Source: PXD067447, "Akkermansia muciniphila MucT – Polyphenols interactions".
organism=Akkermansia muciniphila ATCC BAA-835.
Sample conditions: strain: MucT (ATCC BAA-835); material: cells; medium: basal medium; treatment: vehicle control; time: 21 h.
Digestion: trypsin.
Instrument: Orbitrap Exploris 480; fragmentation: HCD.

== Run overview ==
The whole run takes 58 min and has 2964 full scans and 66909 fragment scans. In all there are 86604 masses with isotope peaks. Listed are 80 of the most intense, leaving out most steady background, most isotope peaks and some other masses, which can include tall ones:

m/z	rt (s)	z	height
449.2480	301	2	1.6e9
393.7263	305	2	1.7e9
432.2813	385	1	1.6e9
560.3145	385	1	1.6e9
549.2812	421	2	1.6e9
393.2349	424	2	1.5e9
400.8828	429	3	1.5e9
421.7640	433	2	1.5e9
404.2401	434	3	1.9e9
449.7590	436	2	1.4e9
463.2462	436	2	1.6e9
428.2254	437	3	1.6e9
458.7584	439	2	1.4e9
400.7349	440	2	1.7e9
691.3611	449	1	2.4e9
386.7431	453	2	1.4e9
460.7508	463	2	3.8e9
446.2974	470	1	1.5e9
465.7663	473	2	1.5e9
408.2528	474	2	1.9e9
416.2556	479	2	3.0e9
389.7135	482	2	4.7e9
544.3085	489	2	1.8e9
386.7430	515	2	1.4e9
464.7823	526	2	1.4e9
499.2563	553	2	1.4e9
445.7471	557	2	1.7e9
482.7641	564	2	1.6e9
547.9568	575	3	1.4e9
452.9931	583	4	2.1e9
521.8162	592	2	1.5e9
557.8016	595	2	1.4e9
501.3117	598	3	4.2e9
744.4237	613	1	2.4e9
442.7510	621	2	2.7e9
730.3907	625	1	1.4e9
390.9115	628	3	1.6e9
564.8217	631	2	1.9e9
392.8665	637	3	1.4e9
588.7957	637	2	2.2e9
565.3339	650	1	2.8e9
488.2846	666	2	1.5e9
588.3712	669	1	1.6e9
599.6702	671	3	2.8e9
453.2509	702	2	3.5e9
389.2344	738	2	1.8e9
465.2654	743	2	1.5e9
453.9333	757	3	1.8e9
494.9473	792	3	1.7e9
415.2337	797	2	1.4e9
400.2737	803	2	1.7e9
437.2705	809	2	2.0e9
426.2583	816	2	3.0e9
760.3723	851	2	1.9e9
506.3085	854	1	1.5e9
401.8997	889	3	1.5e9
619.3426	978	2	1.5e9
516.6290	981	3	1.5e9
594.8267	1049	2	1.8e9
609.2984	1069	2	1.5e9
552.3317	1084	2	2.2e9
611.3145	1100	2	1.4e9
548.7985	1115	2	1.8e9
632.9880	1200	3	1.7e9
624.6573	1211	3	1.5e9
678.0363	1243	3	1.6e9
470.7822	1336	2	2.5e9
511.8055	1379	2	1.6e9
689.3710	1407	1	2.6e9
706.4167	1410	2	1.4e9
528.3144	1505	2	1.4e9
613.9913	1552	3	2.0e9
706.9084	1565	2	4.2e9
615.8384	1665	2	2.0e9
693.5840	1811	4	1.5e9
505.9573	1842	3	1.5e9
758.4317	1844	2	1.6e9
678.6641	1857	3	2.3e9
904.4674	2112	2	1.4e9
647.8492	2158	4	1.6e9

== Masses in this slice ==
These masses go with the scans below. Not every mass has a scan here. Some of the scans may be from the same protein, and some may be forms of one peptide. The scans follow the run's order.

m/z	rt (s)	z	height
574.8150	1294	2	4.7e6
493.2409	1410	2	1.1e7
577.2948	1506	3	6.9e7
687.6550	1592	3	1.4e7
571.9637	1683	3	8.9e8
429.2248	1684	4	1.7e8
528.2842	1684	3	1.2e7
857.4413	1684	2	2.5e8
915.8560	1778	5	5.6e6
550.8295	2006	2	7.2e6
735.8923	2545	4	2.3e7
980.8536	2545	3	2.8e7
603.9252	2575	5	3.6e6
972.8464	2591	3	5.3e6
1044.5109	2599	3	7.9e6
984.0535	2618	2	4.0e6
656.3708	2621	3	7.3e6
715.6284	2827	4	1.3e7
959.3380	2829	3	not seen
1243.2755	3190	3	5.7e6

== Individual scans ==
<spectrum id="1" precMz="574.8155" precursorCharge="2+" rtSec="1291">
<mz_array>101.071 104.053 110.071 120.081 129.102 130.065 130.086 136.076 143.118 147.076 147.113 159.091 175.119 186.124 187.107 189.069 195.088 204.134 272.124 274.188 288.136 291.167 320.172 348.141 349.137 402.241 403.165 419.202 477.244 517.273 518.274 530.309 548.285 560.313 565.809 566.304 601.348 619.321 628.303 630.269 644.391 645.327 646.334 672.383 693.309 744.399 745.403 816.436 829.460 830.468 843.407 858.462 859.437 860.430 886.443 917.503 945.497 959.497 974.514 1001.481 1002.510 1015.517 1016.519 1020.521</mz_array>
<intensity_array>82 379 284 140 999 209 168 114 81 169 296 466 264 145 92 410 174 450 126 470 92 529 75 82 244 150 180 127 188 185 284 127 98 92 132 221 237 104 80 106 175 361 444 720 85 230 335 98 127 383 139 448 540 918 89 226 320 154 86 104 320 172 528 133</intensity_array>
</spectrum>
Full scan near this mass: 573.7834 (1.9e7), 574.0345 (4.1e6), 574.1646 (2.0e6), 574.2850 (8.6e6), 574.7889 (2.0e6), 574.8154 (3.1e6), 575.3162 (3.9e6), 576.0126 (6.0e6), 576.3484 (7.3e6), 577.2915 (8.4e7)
Annotation: 129.10 is y1-H2O, 130.09 is y1-NH3, 136.08 is Y immonium, 147.11 is y1, 159.09 is W immonium, 186.12 is y2-H2O, 187.11 is y2-NH3, 204.13 is y2, 291.17 is y3, 320.17 is b2, 477.24 is y4, 530.31 is b4, 548.29 is y5, 565.81 is precursor-H2O++, 566.30 is precursor-NH3++, 601.35 is b5, 619.32 is y6, 644.39 is a6, 672.38 is b6, 829.46 is y8, 830.47 is a7, 858.46 is b7, 917.50 is a8, 945.50 is b8, 974.51 is y9-H2O, 1002.51 is b9
First choice: RYPIAAWSGK [confident, 99%]
From: 2-dehydro-3-deoxyphosphooctonate aldolase (CXT95_07210, A0AAX0WL44)

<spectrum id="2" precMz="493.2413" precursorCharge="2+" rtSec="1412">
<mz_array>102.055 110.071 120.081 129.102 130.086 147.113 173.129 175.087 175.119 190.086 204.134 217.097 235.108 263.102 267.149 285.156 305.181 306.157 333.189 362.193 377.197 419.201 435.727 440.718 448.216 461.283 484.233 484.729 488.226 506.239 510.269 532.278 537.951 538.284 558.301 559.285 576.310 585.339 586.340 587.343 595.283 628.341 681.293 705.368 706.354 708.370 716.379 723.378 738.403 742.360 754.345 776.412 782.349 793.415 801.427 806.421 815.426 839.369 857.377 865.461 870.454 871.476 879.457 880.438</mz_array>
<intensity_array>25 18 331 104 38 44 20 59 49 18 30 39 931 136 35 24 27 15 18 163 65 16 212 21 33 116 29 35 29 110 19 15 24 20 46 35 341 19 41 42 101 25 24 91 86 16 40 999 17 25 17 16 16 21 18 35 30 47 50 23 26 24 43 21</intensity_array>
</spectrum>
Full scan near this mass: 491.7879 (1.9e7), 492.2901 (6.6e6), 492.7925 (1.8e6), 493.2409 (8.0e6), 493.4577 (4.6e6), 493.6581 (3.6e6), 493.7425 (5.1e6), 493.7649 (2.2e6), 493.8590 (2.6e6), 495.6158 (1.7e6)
Annotation: 120.08 is F immonium, 129.10 is y1-H2O, 130.09 is y1-NH3, 147.11 is y1, 204.13 is y2, 235.11 is a2, 263.10 is b2, 305.18 is y3, 362.19 is y6++, 419.20 is int FDR, 435.73 is y7++, 461.28 is y4, 484.23 is precursor-H2O++, 484.73 is precursor-NH3++, 558.30 is y5-H2O, 559.29 is y5-NH3, 576.31 is y5, 681.29 is b5, 705.37 is y6-H2O, 706.35 is y6-NH3, 723.38 is y6, 782.35 is b6, 839.37 is b7, 870.45 is y7
First choice: DFFDRTGK [confident, 99%]
From: Transcriptional regulator, MarR family with acetyltransferase activity (Amuc_0834, B2UQD2)

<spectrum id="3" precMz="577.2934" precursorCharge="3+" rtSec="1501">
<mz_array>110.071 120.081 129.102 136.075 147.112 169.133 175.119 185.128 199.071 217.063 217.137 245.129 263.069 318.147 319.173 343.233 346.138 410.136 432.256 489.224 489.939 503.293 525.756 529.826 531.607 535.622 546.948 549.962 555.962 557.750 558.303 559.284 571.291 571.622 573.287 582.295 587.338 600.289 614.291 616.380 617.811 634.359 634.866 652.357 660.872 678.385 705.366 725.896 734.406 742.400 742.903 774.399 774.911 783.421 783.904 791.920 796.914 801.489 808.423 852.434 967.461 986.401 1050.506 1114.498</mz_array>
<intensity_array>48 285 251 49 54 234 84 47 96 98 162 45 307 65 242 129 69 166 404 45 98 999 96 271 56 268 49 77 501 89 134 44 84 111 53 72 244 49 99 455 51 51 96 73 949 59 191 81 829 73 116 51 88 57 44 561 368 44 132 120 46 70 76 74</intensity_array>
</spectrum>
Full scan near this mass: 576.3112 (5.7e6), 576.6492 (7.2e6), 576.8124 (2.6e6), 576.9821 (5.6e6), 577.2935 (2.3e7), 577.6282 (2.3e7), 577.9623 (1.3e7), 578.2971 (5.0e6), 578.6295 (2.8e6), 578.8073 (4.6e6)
Annotation: 120.08 is F immonium, 175.12 is y1, 185.13 is int IA, 199.07 is b2-CH4SO, 263.07 is b2, 319.17 is y3, 346.14 is b3-CH4SO, 410.14 is b3, 432.26 is y4, 489.94 is y13+++, 503.29 is y5, 529.83 is y10++, 555.96 is precursor-CH4SO+++, 557.75 is b9++, 571.29 is precursor-H2O+++, 571.62 is precursor-NH3+++, 587.34 is y11++, 614.29 is b10++, 616.38 is y6, 652.36 is y12-NH3++, 660.87 is y12++, 725.90 is y13-NH3++, 734.41 is y13++, 791.92 is y14++, 801.49 is y8, 986.40 is b8, 1050.51 is b9-CH4SO, 1114.50 is b9
First choice: M[Oxidation]DFFDRTGKIAIGSR [confident, 99%]
From: Transcriptional regulator, MarR family with acetyltransferase activity (Amuc_0834, B2UQD2)

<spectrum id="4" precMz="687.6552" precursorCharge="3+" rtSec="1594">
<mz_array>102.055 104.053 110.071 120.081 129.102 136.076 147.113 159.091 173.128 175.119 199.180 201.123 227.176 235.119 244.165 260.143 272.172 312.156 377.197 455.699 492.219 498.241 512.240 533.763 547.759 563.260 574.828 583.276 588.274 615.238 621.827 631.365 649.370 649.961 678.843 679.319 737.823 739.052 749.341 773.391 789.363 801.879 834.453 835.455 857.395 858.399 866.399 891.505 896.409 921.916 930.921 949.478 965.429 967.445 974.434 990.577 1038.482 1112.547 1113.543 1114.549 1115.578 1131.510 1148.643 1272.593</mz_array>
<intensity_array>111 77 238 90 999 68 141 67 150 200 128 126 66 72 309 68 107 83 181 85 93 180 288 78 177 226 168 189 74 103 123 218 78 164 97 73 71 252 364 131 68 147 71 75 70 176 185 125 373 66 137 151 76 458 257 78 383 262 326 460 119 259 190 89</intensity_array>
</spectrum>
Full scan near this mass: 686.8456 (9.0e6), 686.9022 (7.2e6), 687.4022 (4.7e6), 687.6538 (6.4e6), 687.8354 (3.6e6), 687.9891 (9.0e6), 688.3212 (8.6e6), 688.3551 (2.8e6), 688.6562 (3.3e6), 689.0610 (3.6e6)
Annotation: 102.06 is E immonium, 104.05 is M immonium, 110.07 is H immonium, 120.08 is F immonium, 159.09 is W immonium, 173.13 is a2, 175.12 is y1, 201.12 is b2, 235.12 is int PH, 312.16 is b3-H2O, 377.20 is y3, 492.22 is y4, 512.24 is b9++, 547.76 is b10++, 563.26 is y5, 583.28 is b11++, 588.27 is y10++, 649.96 is y17+++, 737.82 is y13++, 749.34 is y6, 789.36 is b7, 801.88 is y14++, 857.40 is y15-H2O++, 866.40 is y15++, 896.41 is y7, 921.92 is y16-H2O++, 930.92 is y16++, 965.43 is y17-H2O++, 967.45 is y8, 974.43 is y17++, 1038.48 is y9, 1272.59 is y11
First choice: LSEEKDSPHAAFWADMAR [confident, 99%]
From: 2-dehydro-3-deoxyphosphooctonate aldolase (CXT95_07210, A0AAX0WL44)

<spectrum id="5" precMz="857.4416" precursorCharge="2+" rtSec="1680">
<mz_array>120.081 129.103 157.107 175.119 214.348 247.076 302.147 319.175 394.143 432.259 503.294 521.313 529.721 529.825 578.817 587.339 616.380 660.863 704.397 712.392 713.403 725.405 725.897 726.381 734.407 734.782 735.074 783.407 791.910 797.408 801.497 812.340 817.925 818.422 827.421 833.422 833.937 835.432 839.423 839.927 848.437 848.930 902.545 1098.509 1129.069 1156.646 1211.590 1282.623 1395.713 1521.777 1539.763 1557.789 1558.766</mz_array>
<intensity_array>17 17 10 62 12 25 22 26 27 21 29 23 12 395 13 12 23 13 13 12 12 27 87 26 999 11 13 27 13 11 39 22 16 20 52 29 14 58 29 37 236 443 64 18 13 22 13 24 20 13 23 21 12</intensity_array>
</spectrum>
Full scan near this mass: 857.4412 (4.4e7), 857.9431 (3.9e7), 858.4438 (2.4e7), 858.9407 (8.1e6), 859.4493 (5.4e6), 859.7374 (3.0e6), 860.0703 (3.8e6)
Compared with scan 3, this peptide measures about 15.99 Da lighter. Shared peaks include that scan's y4, y5, y6, y8, y10++, y11++, y13++ and y14++. Moved by the same mass: that scan's b2 to 247.08, b3 to 394.14, b9 to 1098.51.
Annotation: 120.08 is F immonium, 157.11 is y1-H2O, 175.12 is y1, 247.08 is b2, 302.15 is y3-NH3, 319.18 is y3, 394.14 is b3, 432.26 is y4, 503.29 is y5, 521.31 is y10-NH3++, 529.83 is y10++, 578.82 is y11-NH3++, 587.34 is y11++, 616.38 is y6, 725.41 is y13-H2O++, 725.90 is y13-NH3++, 734.41 is y13++, 783.41 is y14-NH3++, 791.91 is y14++, 801.50 is y8, 812.34 is b6, 848.44 is precursor-H2O++, 848.93 is precursor-NH3++, 902.55 is y9, 1098.51 is b9, 1156.65 is y11-NH3, 1211.59 is b10, 1282.62 is b11, 1395.71 is b12, 1539.76 is b14
First choice: MDFFDRTGKIAIGSR [confident, 99%]
From: Transcriptional regulator, MarR family with acetyltransferase activity (Amuc_0834, B2UQD2)

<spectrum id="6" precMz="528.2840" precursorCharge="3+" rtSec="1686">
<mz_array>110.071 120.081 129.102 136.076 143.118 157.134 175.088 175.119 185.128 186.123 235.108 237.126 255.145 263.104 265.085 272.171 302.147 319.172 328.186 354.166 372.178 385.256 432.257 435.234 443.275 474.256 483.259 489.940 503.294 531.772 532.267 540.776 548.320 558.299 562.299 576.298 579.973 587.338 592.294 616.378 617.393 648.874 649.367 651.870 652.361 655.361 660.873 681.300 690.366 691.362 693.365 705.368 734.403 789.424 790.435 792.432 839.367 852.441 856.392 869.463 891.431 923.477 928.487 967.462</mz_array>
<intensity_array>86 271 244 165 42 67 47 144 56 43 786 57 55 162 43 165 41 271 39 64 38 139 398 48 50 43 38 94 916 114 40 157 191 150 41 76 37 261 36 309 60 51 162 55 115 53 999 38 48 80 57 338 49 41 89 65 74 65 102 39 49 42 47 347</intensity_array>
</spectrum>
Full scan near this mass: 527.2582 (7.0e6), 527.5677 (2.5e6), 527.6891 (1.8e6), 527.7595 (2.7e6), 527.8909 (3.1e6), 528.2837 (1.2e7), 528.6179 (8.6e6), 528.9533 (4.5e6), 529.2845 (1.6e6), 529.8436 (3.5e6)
Against scan 5, this peptide measures about 131.04 Da lighter. Shared peaks include scan 5's y1, y3, y4, y5, y6, y11++ and y13++. Shifted by that mass: that scan's b3 to 263.10 (b2 here), b6 to 681.30 (b5 here), b9 to 967.46 (b8 here).
Annotation: 120.08 is F immonium, 157.13 is int IA-CO, 175.12 is y1, 185.13 is int IA, 186.12 is int GK, 235.11 is a2, 263.10 is b2, 302.15 is y3-NH3, 319.17 is y3, 432.26 is y4, 443.28 is int RTGK, 489.94 is y13+++, 503.29 is y5, 531.77 is b9-H2O++, 532.27 is b9-NH3++, 540.78 is b9++, 576.30 is b10++, 587.34 is y11++, 616.38 is y6, 651.87 is y12-H2O++, 652.36 is y12-NH3++, 660.87 is y12++, 681.30 is b5, 734.40 is y13++, 839.37 is b7, 967.46 is b8
First choice: DFFDRTGKIAIGSR [confident, 99%]
From: Transcriptional regulator, MarR family with acetyltransferase activity (Amuc_0834, B2UQD2)

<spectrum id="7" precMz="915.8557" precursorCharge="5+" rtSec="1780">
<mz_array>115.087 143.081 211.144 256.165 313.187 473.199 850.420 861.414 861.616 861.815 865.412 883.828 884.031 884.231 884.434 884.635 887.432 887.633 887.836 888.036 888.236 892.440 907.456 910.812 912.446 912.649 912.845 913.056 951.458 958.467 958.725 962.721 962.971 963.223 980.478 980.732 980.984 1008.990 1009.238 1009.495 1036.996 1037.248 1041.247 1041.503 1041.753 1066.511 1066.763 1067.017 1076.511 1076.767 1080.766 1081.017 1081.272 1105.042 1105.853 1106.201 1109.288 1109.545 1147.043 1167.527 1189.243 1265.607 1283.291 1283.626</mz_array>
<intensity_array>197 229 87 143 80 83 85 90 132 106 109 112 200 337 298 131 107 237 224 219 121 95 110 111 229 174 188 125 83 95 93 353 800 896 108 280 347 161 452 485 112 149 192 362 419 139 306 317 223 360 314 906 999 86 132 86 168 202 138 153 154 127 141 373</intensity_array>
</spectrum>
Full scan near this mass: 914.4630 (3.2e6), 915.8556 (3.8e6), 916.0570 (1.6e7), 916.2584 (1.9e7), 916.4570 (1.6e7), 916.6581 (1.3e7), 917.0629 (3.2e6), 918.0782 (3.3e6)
Annotation: none made
First choice: unassigned

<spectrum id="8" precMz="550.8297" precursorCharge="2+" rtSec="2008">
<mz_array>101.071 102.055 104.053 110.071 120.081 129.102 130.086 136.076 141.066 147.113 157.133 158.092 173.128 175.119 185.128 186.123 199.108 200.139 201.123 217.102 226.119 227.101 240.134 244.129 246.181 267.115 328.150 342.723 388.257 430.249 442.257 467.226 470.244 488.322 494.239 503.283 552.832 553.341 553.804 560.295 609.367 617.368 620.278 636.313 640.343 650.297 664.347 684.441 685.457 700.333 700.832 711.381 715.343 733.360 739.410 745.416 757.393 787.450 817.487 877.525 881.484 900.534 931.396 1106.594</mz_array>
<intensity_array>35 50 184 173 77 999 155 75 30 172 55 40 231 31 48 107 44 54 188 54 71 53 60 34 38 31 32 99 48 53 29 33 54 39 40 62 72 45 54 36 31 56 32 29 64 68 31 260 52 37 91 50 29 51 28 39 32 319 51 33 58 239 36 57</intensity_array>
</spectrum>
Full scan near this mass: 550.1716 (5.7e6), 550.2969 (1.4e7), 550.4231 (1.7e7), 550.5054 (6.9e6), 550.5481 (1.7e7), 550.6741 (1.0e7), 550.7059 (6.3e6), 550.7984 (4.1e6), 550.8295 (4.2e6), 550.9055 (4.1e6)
Annotation: 158.09 is y1-NH3, 173.13 is a2, 175.12 is y1, 201.12 is b2, 342.72 is y6++, 442.26 is y8-NH3++, 488.32 is y4, 684.44 is y6, 787.45 is y7, 900.53 is y8
First choice: SLICPVVLTR [confident, 99%]
From: MotA/TolQ/ExbB proton channel (Amuc_1865, B2UN68)

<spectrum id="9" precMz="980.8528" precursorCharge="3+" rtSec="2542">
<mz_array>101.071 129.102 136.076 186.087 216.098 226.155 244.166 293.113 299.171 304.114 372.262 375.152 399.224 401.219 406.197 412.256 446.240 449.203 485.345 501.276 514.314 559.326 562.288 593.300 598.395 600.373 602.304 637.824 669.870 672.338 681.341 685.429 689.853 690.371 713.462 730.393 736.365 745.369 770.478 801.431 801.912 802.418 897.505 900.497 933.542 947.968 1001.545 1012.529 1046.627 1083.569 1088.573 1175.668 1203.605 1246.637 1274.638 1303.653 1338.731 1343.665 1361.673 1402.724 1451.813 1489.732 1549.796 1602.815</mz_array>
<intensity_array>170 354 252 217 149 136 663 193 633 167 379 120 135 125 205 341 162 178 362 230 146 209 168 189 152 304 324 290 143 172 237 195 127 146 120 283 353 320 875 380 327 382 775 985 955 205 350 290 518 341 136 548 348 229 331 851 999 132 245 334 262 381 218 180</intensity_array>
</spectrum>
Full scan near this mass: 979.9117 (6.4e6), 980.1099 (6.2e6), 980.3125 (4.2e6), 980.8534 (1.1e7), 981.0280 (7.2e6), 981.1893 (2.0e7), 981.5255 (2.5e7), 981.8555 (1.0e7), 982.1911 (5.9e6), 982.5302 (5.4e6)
Annotation: 101.07 is Q immonium, 129.10 is y1-H2O, 136.08 is Y immonium, 216.10 is int SQ, 226.16 is y2-H2O, 244.17 is y2, 293.11 is int YE, 304.11 is int TSD, 372.26 is y3, 375.15 is int TSDA, 399.22 is int GIDI, 401.22 is b7++, 406.20 is int IYE, 449.20 is int YGID, 485.35 is y4, 501.28 is b9++, 514.31 is b4, 593.30 is b11-H2O++, 600.37 is y5, 602.30 is b11++, 637.82 is b12++, 669.87 is y11++, 672.34 is b13-H2O++, 681.34 is b13++, 713.46 is y6, 730.39 is b6, 736.37 is b14-H2O++, 745.37 is b14++, 770.48 is y7, 801.43 is b7, 801.91 is b15++, 802.42 is b15++ isotope, 900.50 is b8, 933.54 is y8, 947.97 is b17++, 1001.55 is b9, 1046.63 is y9, 1088.57 is b10, 1175.67 is y10, 1203.61 is b11, 1274.64 is b12, 1338.73 is y11, 1343.67 is b13-H2O, 1361.67 is b13, 1451.81 is y12, 1489.73 is b14, 1602.82 is b15
First choice: LRMLTDAVTSDASQIYELYGIDIKPK [confident, 99%]
From: Transcriptional regulator, MarR family with acetyltransferase activity (Amuc_0834, B2UQD2)

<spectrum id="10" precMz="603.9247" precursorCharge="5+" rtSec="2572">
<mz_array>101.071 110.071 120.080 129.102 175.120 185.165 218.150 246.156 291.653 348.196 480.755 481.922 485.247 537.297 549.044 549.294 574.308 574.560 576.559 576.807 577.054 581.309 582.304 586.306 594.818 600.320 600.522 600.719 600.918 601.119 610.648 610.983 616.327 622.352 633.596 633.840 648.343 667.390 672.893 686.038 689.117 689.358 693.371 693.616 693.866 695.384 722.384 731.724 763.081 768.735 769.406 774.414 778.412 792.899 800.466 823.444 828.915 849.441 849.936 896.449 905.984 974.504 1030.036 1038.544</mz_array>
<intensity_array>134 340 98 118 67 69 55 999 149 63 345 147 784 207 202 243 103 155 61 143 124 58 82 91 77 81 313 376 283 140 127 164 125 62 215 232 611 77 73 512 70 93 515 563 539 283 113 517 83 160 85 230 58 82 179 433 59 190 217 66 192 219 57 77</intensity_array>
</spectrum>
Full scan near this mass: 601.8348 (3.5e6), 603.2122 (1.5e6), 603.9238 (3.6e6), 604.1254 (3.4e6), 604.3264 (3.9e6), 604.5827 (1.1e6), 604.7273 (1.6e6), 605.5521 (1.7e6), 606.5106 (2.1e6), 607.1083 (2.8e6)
Annotation: 101.07 is Q immonium, 110.07 is H immonium, 120.08 is F immonium, 175.12 is y1, 246.16 is y2, 291.65 is b6++, 348.20 is b7++, 480.76 is b9++, 481.92 is y11+++, 485.25 is b5, 537.30 is b10++, 582.30 is b6, 600.32 is precursor-H2O^5, 600.52 is precursor-NH3^5, 600.72 is precursor-NH3^5 isotope, 600.92 is precursor-NH3^5 2nd isotope, 601.12 is precursor-NH3^5 3rd isotope, 610.65 is y15+++, 610.98 is y15+++ isotope, 622.35 is b12++, 648.34 is y16+++, 667.39 is a7, 686.04 is y17+++, 695.38 is b7, 722.38 is y6, 731.72 is y18+++, 774.41 is y19+++, 778.41 is b15-NH3++, 823.44 is b8, 828.92 is y13-NH3++
First choice: RAAGEPLQHLLGVTEFFRRDFLTDAR [probable, 90%]
From: Release factor glutamine methyltransferase (prmC, B2ULA0)

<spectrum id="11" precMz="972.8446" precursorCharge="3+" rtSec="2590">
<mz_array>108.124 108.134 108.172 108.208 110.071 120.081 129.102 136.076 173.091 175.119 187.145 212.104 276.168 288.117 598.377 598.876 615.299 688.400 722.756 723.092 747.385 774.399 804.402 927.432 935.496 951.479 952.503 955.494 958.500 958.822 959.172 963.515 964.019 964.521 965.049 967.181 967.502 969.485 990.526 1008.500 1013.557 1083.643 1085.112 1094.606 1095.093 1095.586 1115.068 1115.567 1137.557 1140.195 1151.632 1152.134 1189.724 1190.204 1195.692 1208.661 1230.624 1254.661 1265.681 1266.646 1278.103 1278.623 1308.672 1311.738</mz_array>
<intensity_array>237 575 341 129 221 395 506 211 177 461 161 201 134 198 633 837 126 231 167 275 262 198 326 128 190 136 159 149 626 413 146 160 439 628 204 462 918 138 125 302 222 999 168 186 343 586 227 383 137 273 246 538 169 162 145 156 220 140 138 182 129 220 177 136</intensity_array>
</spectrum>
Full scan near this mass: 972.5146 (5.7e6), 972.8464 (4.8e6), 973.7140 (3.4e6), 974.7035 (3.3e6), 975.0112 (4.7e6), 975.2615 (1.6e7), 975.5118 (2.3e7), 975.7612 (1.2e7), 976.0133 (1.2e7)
Annotation: 110.07 is H immonium, 136.08 is Y immonium, 173.09 is b2, 175.12 is y1, 288.12 is b3, 598.38 is y10++, 598.88 is y10++ isotope, 615.30 is b6, 935.50 is y16++, 955.49 is y17-NH3++, 964.02 is y17++, 964.52 is y17++ isotope, 967.18 is precursor-NH3+++, 990.53 is b9, 1013.56 is y18++, 1095.09 is y19++, 1095.59 is y19++ isotope, 1151.63 is y20++, 1152.13 is y20++ isotope, 1254.66 is b23++, 1265.68 is y22++
First choice: TADVDIIYVGDMVVN[Deamidated]DPPRLILPHPR [possible, 40%]
From: 2-amino-4-hydroxy-6-hydroxymethyldihydropteridine pyrophosphokinase (Amuc_0256, B2UMF0), if the peptide is right

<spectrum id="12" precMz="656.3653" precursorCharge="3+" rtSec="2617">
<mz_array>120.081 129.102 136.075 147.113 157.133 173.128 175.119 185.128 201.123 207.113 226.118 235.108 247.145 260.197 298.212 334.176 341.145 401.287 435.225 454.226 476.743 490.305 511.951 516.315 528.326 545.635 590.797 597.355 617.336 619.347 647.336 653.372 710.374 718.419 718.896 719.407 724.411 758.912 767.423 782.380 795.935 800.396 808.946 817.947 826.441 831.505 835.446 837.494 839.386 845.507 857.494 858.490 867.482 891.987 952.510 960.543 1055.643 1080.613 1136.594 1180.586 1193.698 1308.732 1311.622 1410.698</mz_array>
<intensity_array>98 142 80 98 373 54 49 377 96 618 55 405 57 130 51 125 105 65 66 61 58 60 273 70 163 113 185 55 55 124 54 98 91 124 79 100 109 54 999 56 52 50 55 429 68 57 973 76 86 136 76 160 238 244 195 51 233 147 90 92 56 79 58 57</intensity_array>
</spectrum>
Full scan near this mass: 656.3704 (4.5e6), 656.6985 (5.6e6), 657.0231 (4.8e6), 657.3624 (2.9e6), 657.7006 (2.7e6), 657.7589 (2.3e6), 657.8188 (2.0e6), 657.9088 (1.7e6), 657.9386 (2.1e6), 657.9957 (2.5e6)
Annotation: 129.10 is y1-H2O, 147.11 is y1, 157.13 is a2, 185.13 is b2, 260.20 is y2, 298.21 is b3, 490.31 is y4, 619.35 is y5, 718.42 is y6, 826.44 is y14-H2O++, 831.51 is y7, 835.45 is y14++, 891.99 is y15++, 960.54 is y8, 1136.59 is b10
First choice: ALIPRPETEELVEMVLK [confident, 99%]
From: Release factor glutamine methyltransferase (prmC, B2ULA0)
Probably co-isolated: SFVTPQDIKDLAHDILR, charge 3, m/z 656.69; its peaks: 175.12 is y1, 235.11 is b2, 334.18 is b3, 401.29 is y3, 435.23 is b4, 516.32 is y4, 653.37 is y5, 724.41 is y6, 837.49 is y7, 1080.61 is y9, 1193.70 is y10, 1308.73 is y11

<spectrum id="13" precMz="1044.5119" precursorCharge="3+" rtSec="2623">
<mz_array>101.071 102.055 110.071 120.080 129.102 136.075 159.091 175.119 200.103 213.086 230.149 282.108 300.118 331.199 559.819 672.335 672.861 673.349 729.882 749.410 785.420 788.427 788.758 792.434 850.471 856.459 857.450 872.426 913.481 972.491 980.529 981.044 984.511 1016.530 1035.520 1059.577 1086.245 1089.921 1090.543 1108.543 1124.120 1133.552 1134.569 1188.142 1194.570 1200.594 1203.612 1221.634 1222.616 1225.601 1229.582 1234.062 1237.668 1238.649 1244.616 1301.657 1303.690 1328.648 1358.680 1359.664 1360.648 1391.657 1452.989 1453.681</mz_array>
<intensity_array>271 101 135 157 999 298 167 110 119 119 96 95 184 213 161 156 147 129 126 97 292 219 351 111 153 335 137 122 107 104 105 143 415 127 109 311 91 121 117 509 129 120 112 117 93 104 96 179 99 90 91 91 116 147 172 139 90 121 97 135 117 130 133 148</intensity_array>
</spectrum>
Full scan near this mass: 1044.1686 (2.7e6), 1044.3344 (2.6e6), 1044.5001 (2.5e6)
Annotation: none made
First choice: unidentified

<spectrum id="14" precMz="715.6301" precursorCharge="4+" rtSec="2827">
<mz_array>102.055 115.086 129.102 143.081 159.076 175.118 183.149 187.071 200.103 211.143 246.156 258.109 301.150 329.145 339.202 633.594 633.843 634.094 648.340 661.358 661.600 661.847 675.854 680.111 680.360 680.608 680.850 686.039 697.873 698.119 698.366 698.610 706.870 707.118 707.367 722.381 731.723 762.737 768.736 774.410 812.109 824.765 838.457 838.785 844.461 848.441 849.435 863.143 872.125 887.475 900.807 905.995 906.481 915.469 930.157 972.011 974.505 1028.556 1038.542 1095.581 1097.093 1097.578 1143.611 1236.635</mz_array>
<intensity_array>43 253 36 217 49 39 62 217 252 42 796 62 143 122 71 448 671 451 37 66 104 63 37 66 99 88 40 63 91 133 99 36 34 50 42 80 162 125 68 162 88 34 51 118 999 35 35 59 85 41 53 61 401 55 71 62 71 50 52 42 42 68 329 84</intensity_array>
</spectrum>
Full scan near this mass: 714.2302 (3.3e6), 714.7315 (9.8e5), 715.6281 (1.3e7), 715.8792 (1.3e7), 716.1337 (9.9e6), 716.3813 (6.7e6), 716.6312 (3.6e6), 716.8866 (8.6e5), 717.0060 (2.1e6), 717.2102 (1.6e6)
Against scan 10, the neutral mass is about 156.10 Da lighter. The peaks in common include scan 10's y1, y2, y6, y16+++, y17+++, y18+++ and y19+++. Shifted by that mass: scan 10's b5 to 329.15 (b4 here).
Annotation: 102.06 is E immonium, 115.09 is a2, 143.08 is b2, 159.08 is int GE-CO, 175.12 is y1, 183.15 is int PL-CO, 187.07 is int GE, 200.10 is b3, 211.14 is int PL, 246.16 is y2, 258.11 is int AGE, 301.15 is a4, 329.15 is b4, 339.20 is int PLQ, 648.34 is y16+++, 680.11 is y23++++, 680.36 is y23++++ isotope, 680.61 is y23++++ 2nd isotope, 686.04 is y17+++, 697.87 is y24++++, 698.12 is y24++++ isotope, 698.37 is y24++++ 2nd isotope, 698.61 is y24++++ 3rd isotope, 722.38 is y6, 731.72 is y18+++, 774.41 is y19+++, 812.11 is y20+++, 844.46 is y21+++, 872.13 is b23+++, 887.48 is y22+++, 906.48 is y23+++, 915.47 is y15++, 930.16 is y24+++, 972.01 is y16++, 1028.56 is y17++, 1097.09 is y18++
First choice: AAGEPLQHLLGVTEFFRRDFLTDAR [confident, 99%]
From: Release factor glutamine methyltransferase (prmC, B2ULA0)

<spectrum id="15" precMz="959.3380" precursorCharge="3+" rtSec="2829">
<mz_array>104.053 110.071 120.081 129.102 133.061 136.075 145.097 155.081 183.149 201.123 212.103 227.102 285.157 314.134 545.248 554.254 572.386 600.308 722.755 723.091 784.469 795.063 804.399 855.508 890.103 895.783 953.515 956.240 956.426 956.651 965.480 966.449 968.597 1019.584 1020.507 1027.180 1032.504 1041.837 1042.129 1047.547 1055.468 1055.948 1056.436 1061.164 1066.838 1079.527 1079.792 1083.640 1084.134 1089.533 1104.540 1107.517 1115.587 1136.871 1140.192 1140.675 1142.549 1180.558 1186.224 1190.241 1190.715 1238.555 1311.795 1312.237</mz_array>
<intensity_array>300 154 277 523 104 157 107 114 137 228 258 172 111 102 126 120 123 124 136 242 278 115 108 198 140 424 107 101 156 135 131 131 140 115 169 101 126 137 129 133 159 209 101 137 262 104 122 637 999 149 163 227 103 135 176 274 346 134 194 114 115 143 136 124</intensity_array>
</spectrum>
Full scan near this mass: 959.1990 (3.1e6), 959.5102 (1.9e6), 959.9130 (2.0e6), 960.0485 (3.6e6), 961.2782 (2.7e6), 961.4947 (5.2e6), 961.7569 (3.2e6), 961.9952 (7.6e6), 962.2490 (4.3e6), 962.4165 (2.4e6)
Annotation: none made
First choice: unknown

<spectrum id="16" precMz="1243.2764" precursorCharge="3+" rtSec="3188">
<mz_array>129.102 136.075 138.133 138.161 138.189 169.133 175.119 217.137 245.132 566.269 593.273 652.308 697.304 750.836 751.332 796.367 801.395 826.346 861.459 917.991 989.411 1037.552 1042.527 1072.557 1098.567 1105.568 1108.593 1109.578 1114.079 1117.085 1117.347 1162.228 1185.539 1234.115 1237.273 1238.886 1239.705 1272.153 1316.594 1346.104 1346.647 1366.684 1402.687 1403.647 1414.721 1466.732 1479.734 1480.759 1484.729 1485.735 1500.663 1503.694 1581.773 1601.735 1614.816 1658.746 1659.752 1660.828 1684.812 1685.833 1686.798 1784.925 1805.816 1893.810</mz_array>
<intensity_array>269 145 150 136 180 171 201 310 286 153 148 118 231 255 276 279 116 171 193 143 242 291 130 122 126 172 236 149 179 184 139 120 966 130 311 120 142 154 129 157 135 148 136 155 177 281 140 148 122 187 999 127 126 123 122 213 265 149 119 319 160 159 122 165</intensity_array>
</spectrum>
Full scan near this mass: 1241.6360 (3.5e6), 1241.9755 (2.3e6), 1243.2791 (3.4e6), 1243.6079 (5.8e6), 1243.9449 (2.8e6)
Annotation: none made
First choice: no reliable match

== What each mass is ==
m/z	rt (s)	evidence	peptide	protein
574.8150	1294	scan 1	RYPIAAWSGK	2-dehydro-3-deoxyphosphooctonate aldolase (A0AAX0WL44)
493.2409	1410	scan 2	DFFDRTGK	Transcriptional regulator, MarR family with acetyltransferase activity (B2UQD2)
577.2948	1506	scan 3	M[Oxidation]DFFDRTGKIAIGSR	Transcriptional regulator, MarR family with acetyltransferase activity (B2UQD2)
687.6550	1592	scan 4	LSEEKDSPHAAFWADMAR	2-dehydro-3-deoxyphosphooctonate aldolase (A0AAX0WL44)
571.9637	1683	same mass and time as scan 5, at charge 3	MDFFDRTGKIAIGSR	Transcriptional regulator, MarR family with acetyltransferase activity (B2UQD2)
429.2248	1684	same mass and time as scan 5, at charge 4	MDFFDRTGKIAIGSR	Transcriptional regulator, MarR family with acetyltransferase activity (B2UQD2)
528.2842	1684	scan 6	DFFDRTGKIAIGSR	Transcriptional regulator, MarR family with acetyltransferase activity (B2UQD2)
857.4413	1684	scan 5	MDFFDRTGKIAIGSR	Transcriptional regulator, MarR family with acetyltransferase activity (B2UQD2)
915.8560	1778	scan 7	unknown	-
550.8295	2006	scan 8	SLICPVVLTR	MotA/TolQ/ExbB proton channel (B2UN68)
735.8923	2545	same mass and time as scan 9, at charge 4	LRMLTDAVTSDASQIYELYGIDIKPK	Transcriptional regulator, MarR family with acetyltransferase activity (B2UQD2)
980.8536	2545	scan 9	LRMLTDAVTSDASQIYELYGIDIKPK	Transcriptional regulator, MarR family with acetyltransferase activity (B2UQD2)
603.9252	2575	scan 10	RAAGEPLQHLLGVTEFFRRDFLTDAR	prmC
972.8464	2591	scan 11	TADVDIIYVGDMVVN[Deamidated]DPPRLILPHPR (only a guess)	2-amino-4-hydroxy-6-hydroxymethyldihydropteridine pyrophosphokinase (B2UMF0), if the peptide is right
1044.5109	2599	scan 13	unknown	-
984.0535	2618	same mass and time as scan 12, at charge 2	ALIPRPETEELVEMVLK	prmC
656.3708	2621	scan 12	ALIPRPETEELVEMVLK	prmC
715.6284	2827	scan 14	AAGEPLQHLLGVTEFFRRDFLTDAR	prmC
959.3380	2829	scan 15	unknown	-
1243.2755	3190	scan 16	unknown	-

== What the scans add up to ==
- Scans 1 and 4: 2 peptides of 2-dehydro-3-deoxyphosphooctonate aldolase (CXT95_07210, A0AAX0WL44). These scans cover residues 65-74 and 178-195 of its 221 residues.
- Scans 2, 3, 5, 6 and 9: 4 peptides of Transcriptional regulator, MarR family with acetyltransferase activity (Amuc_0834, B2UQD2). These scans cover residues 1-41 of its 318 residues.
- Scans 10, 12 and 14: 3 peptides of Release factor glutamine methyltransferase (prmC, B2ULA0). These scans cover residues 65-107 of its 301 residues.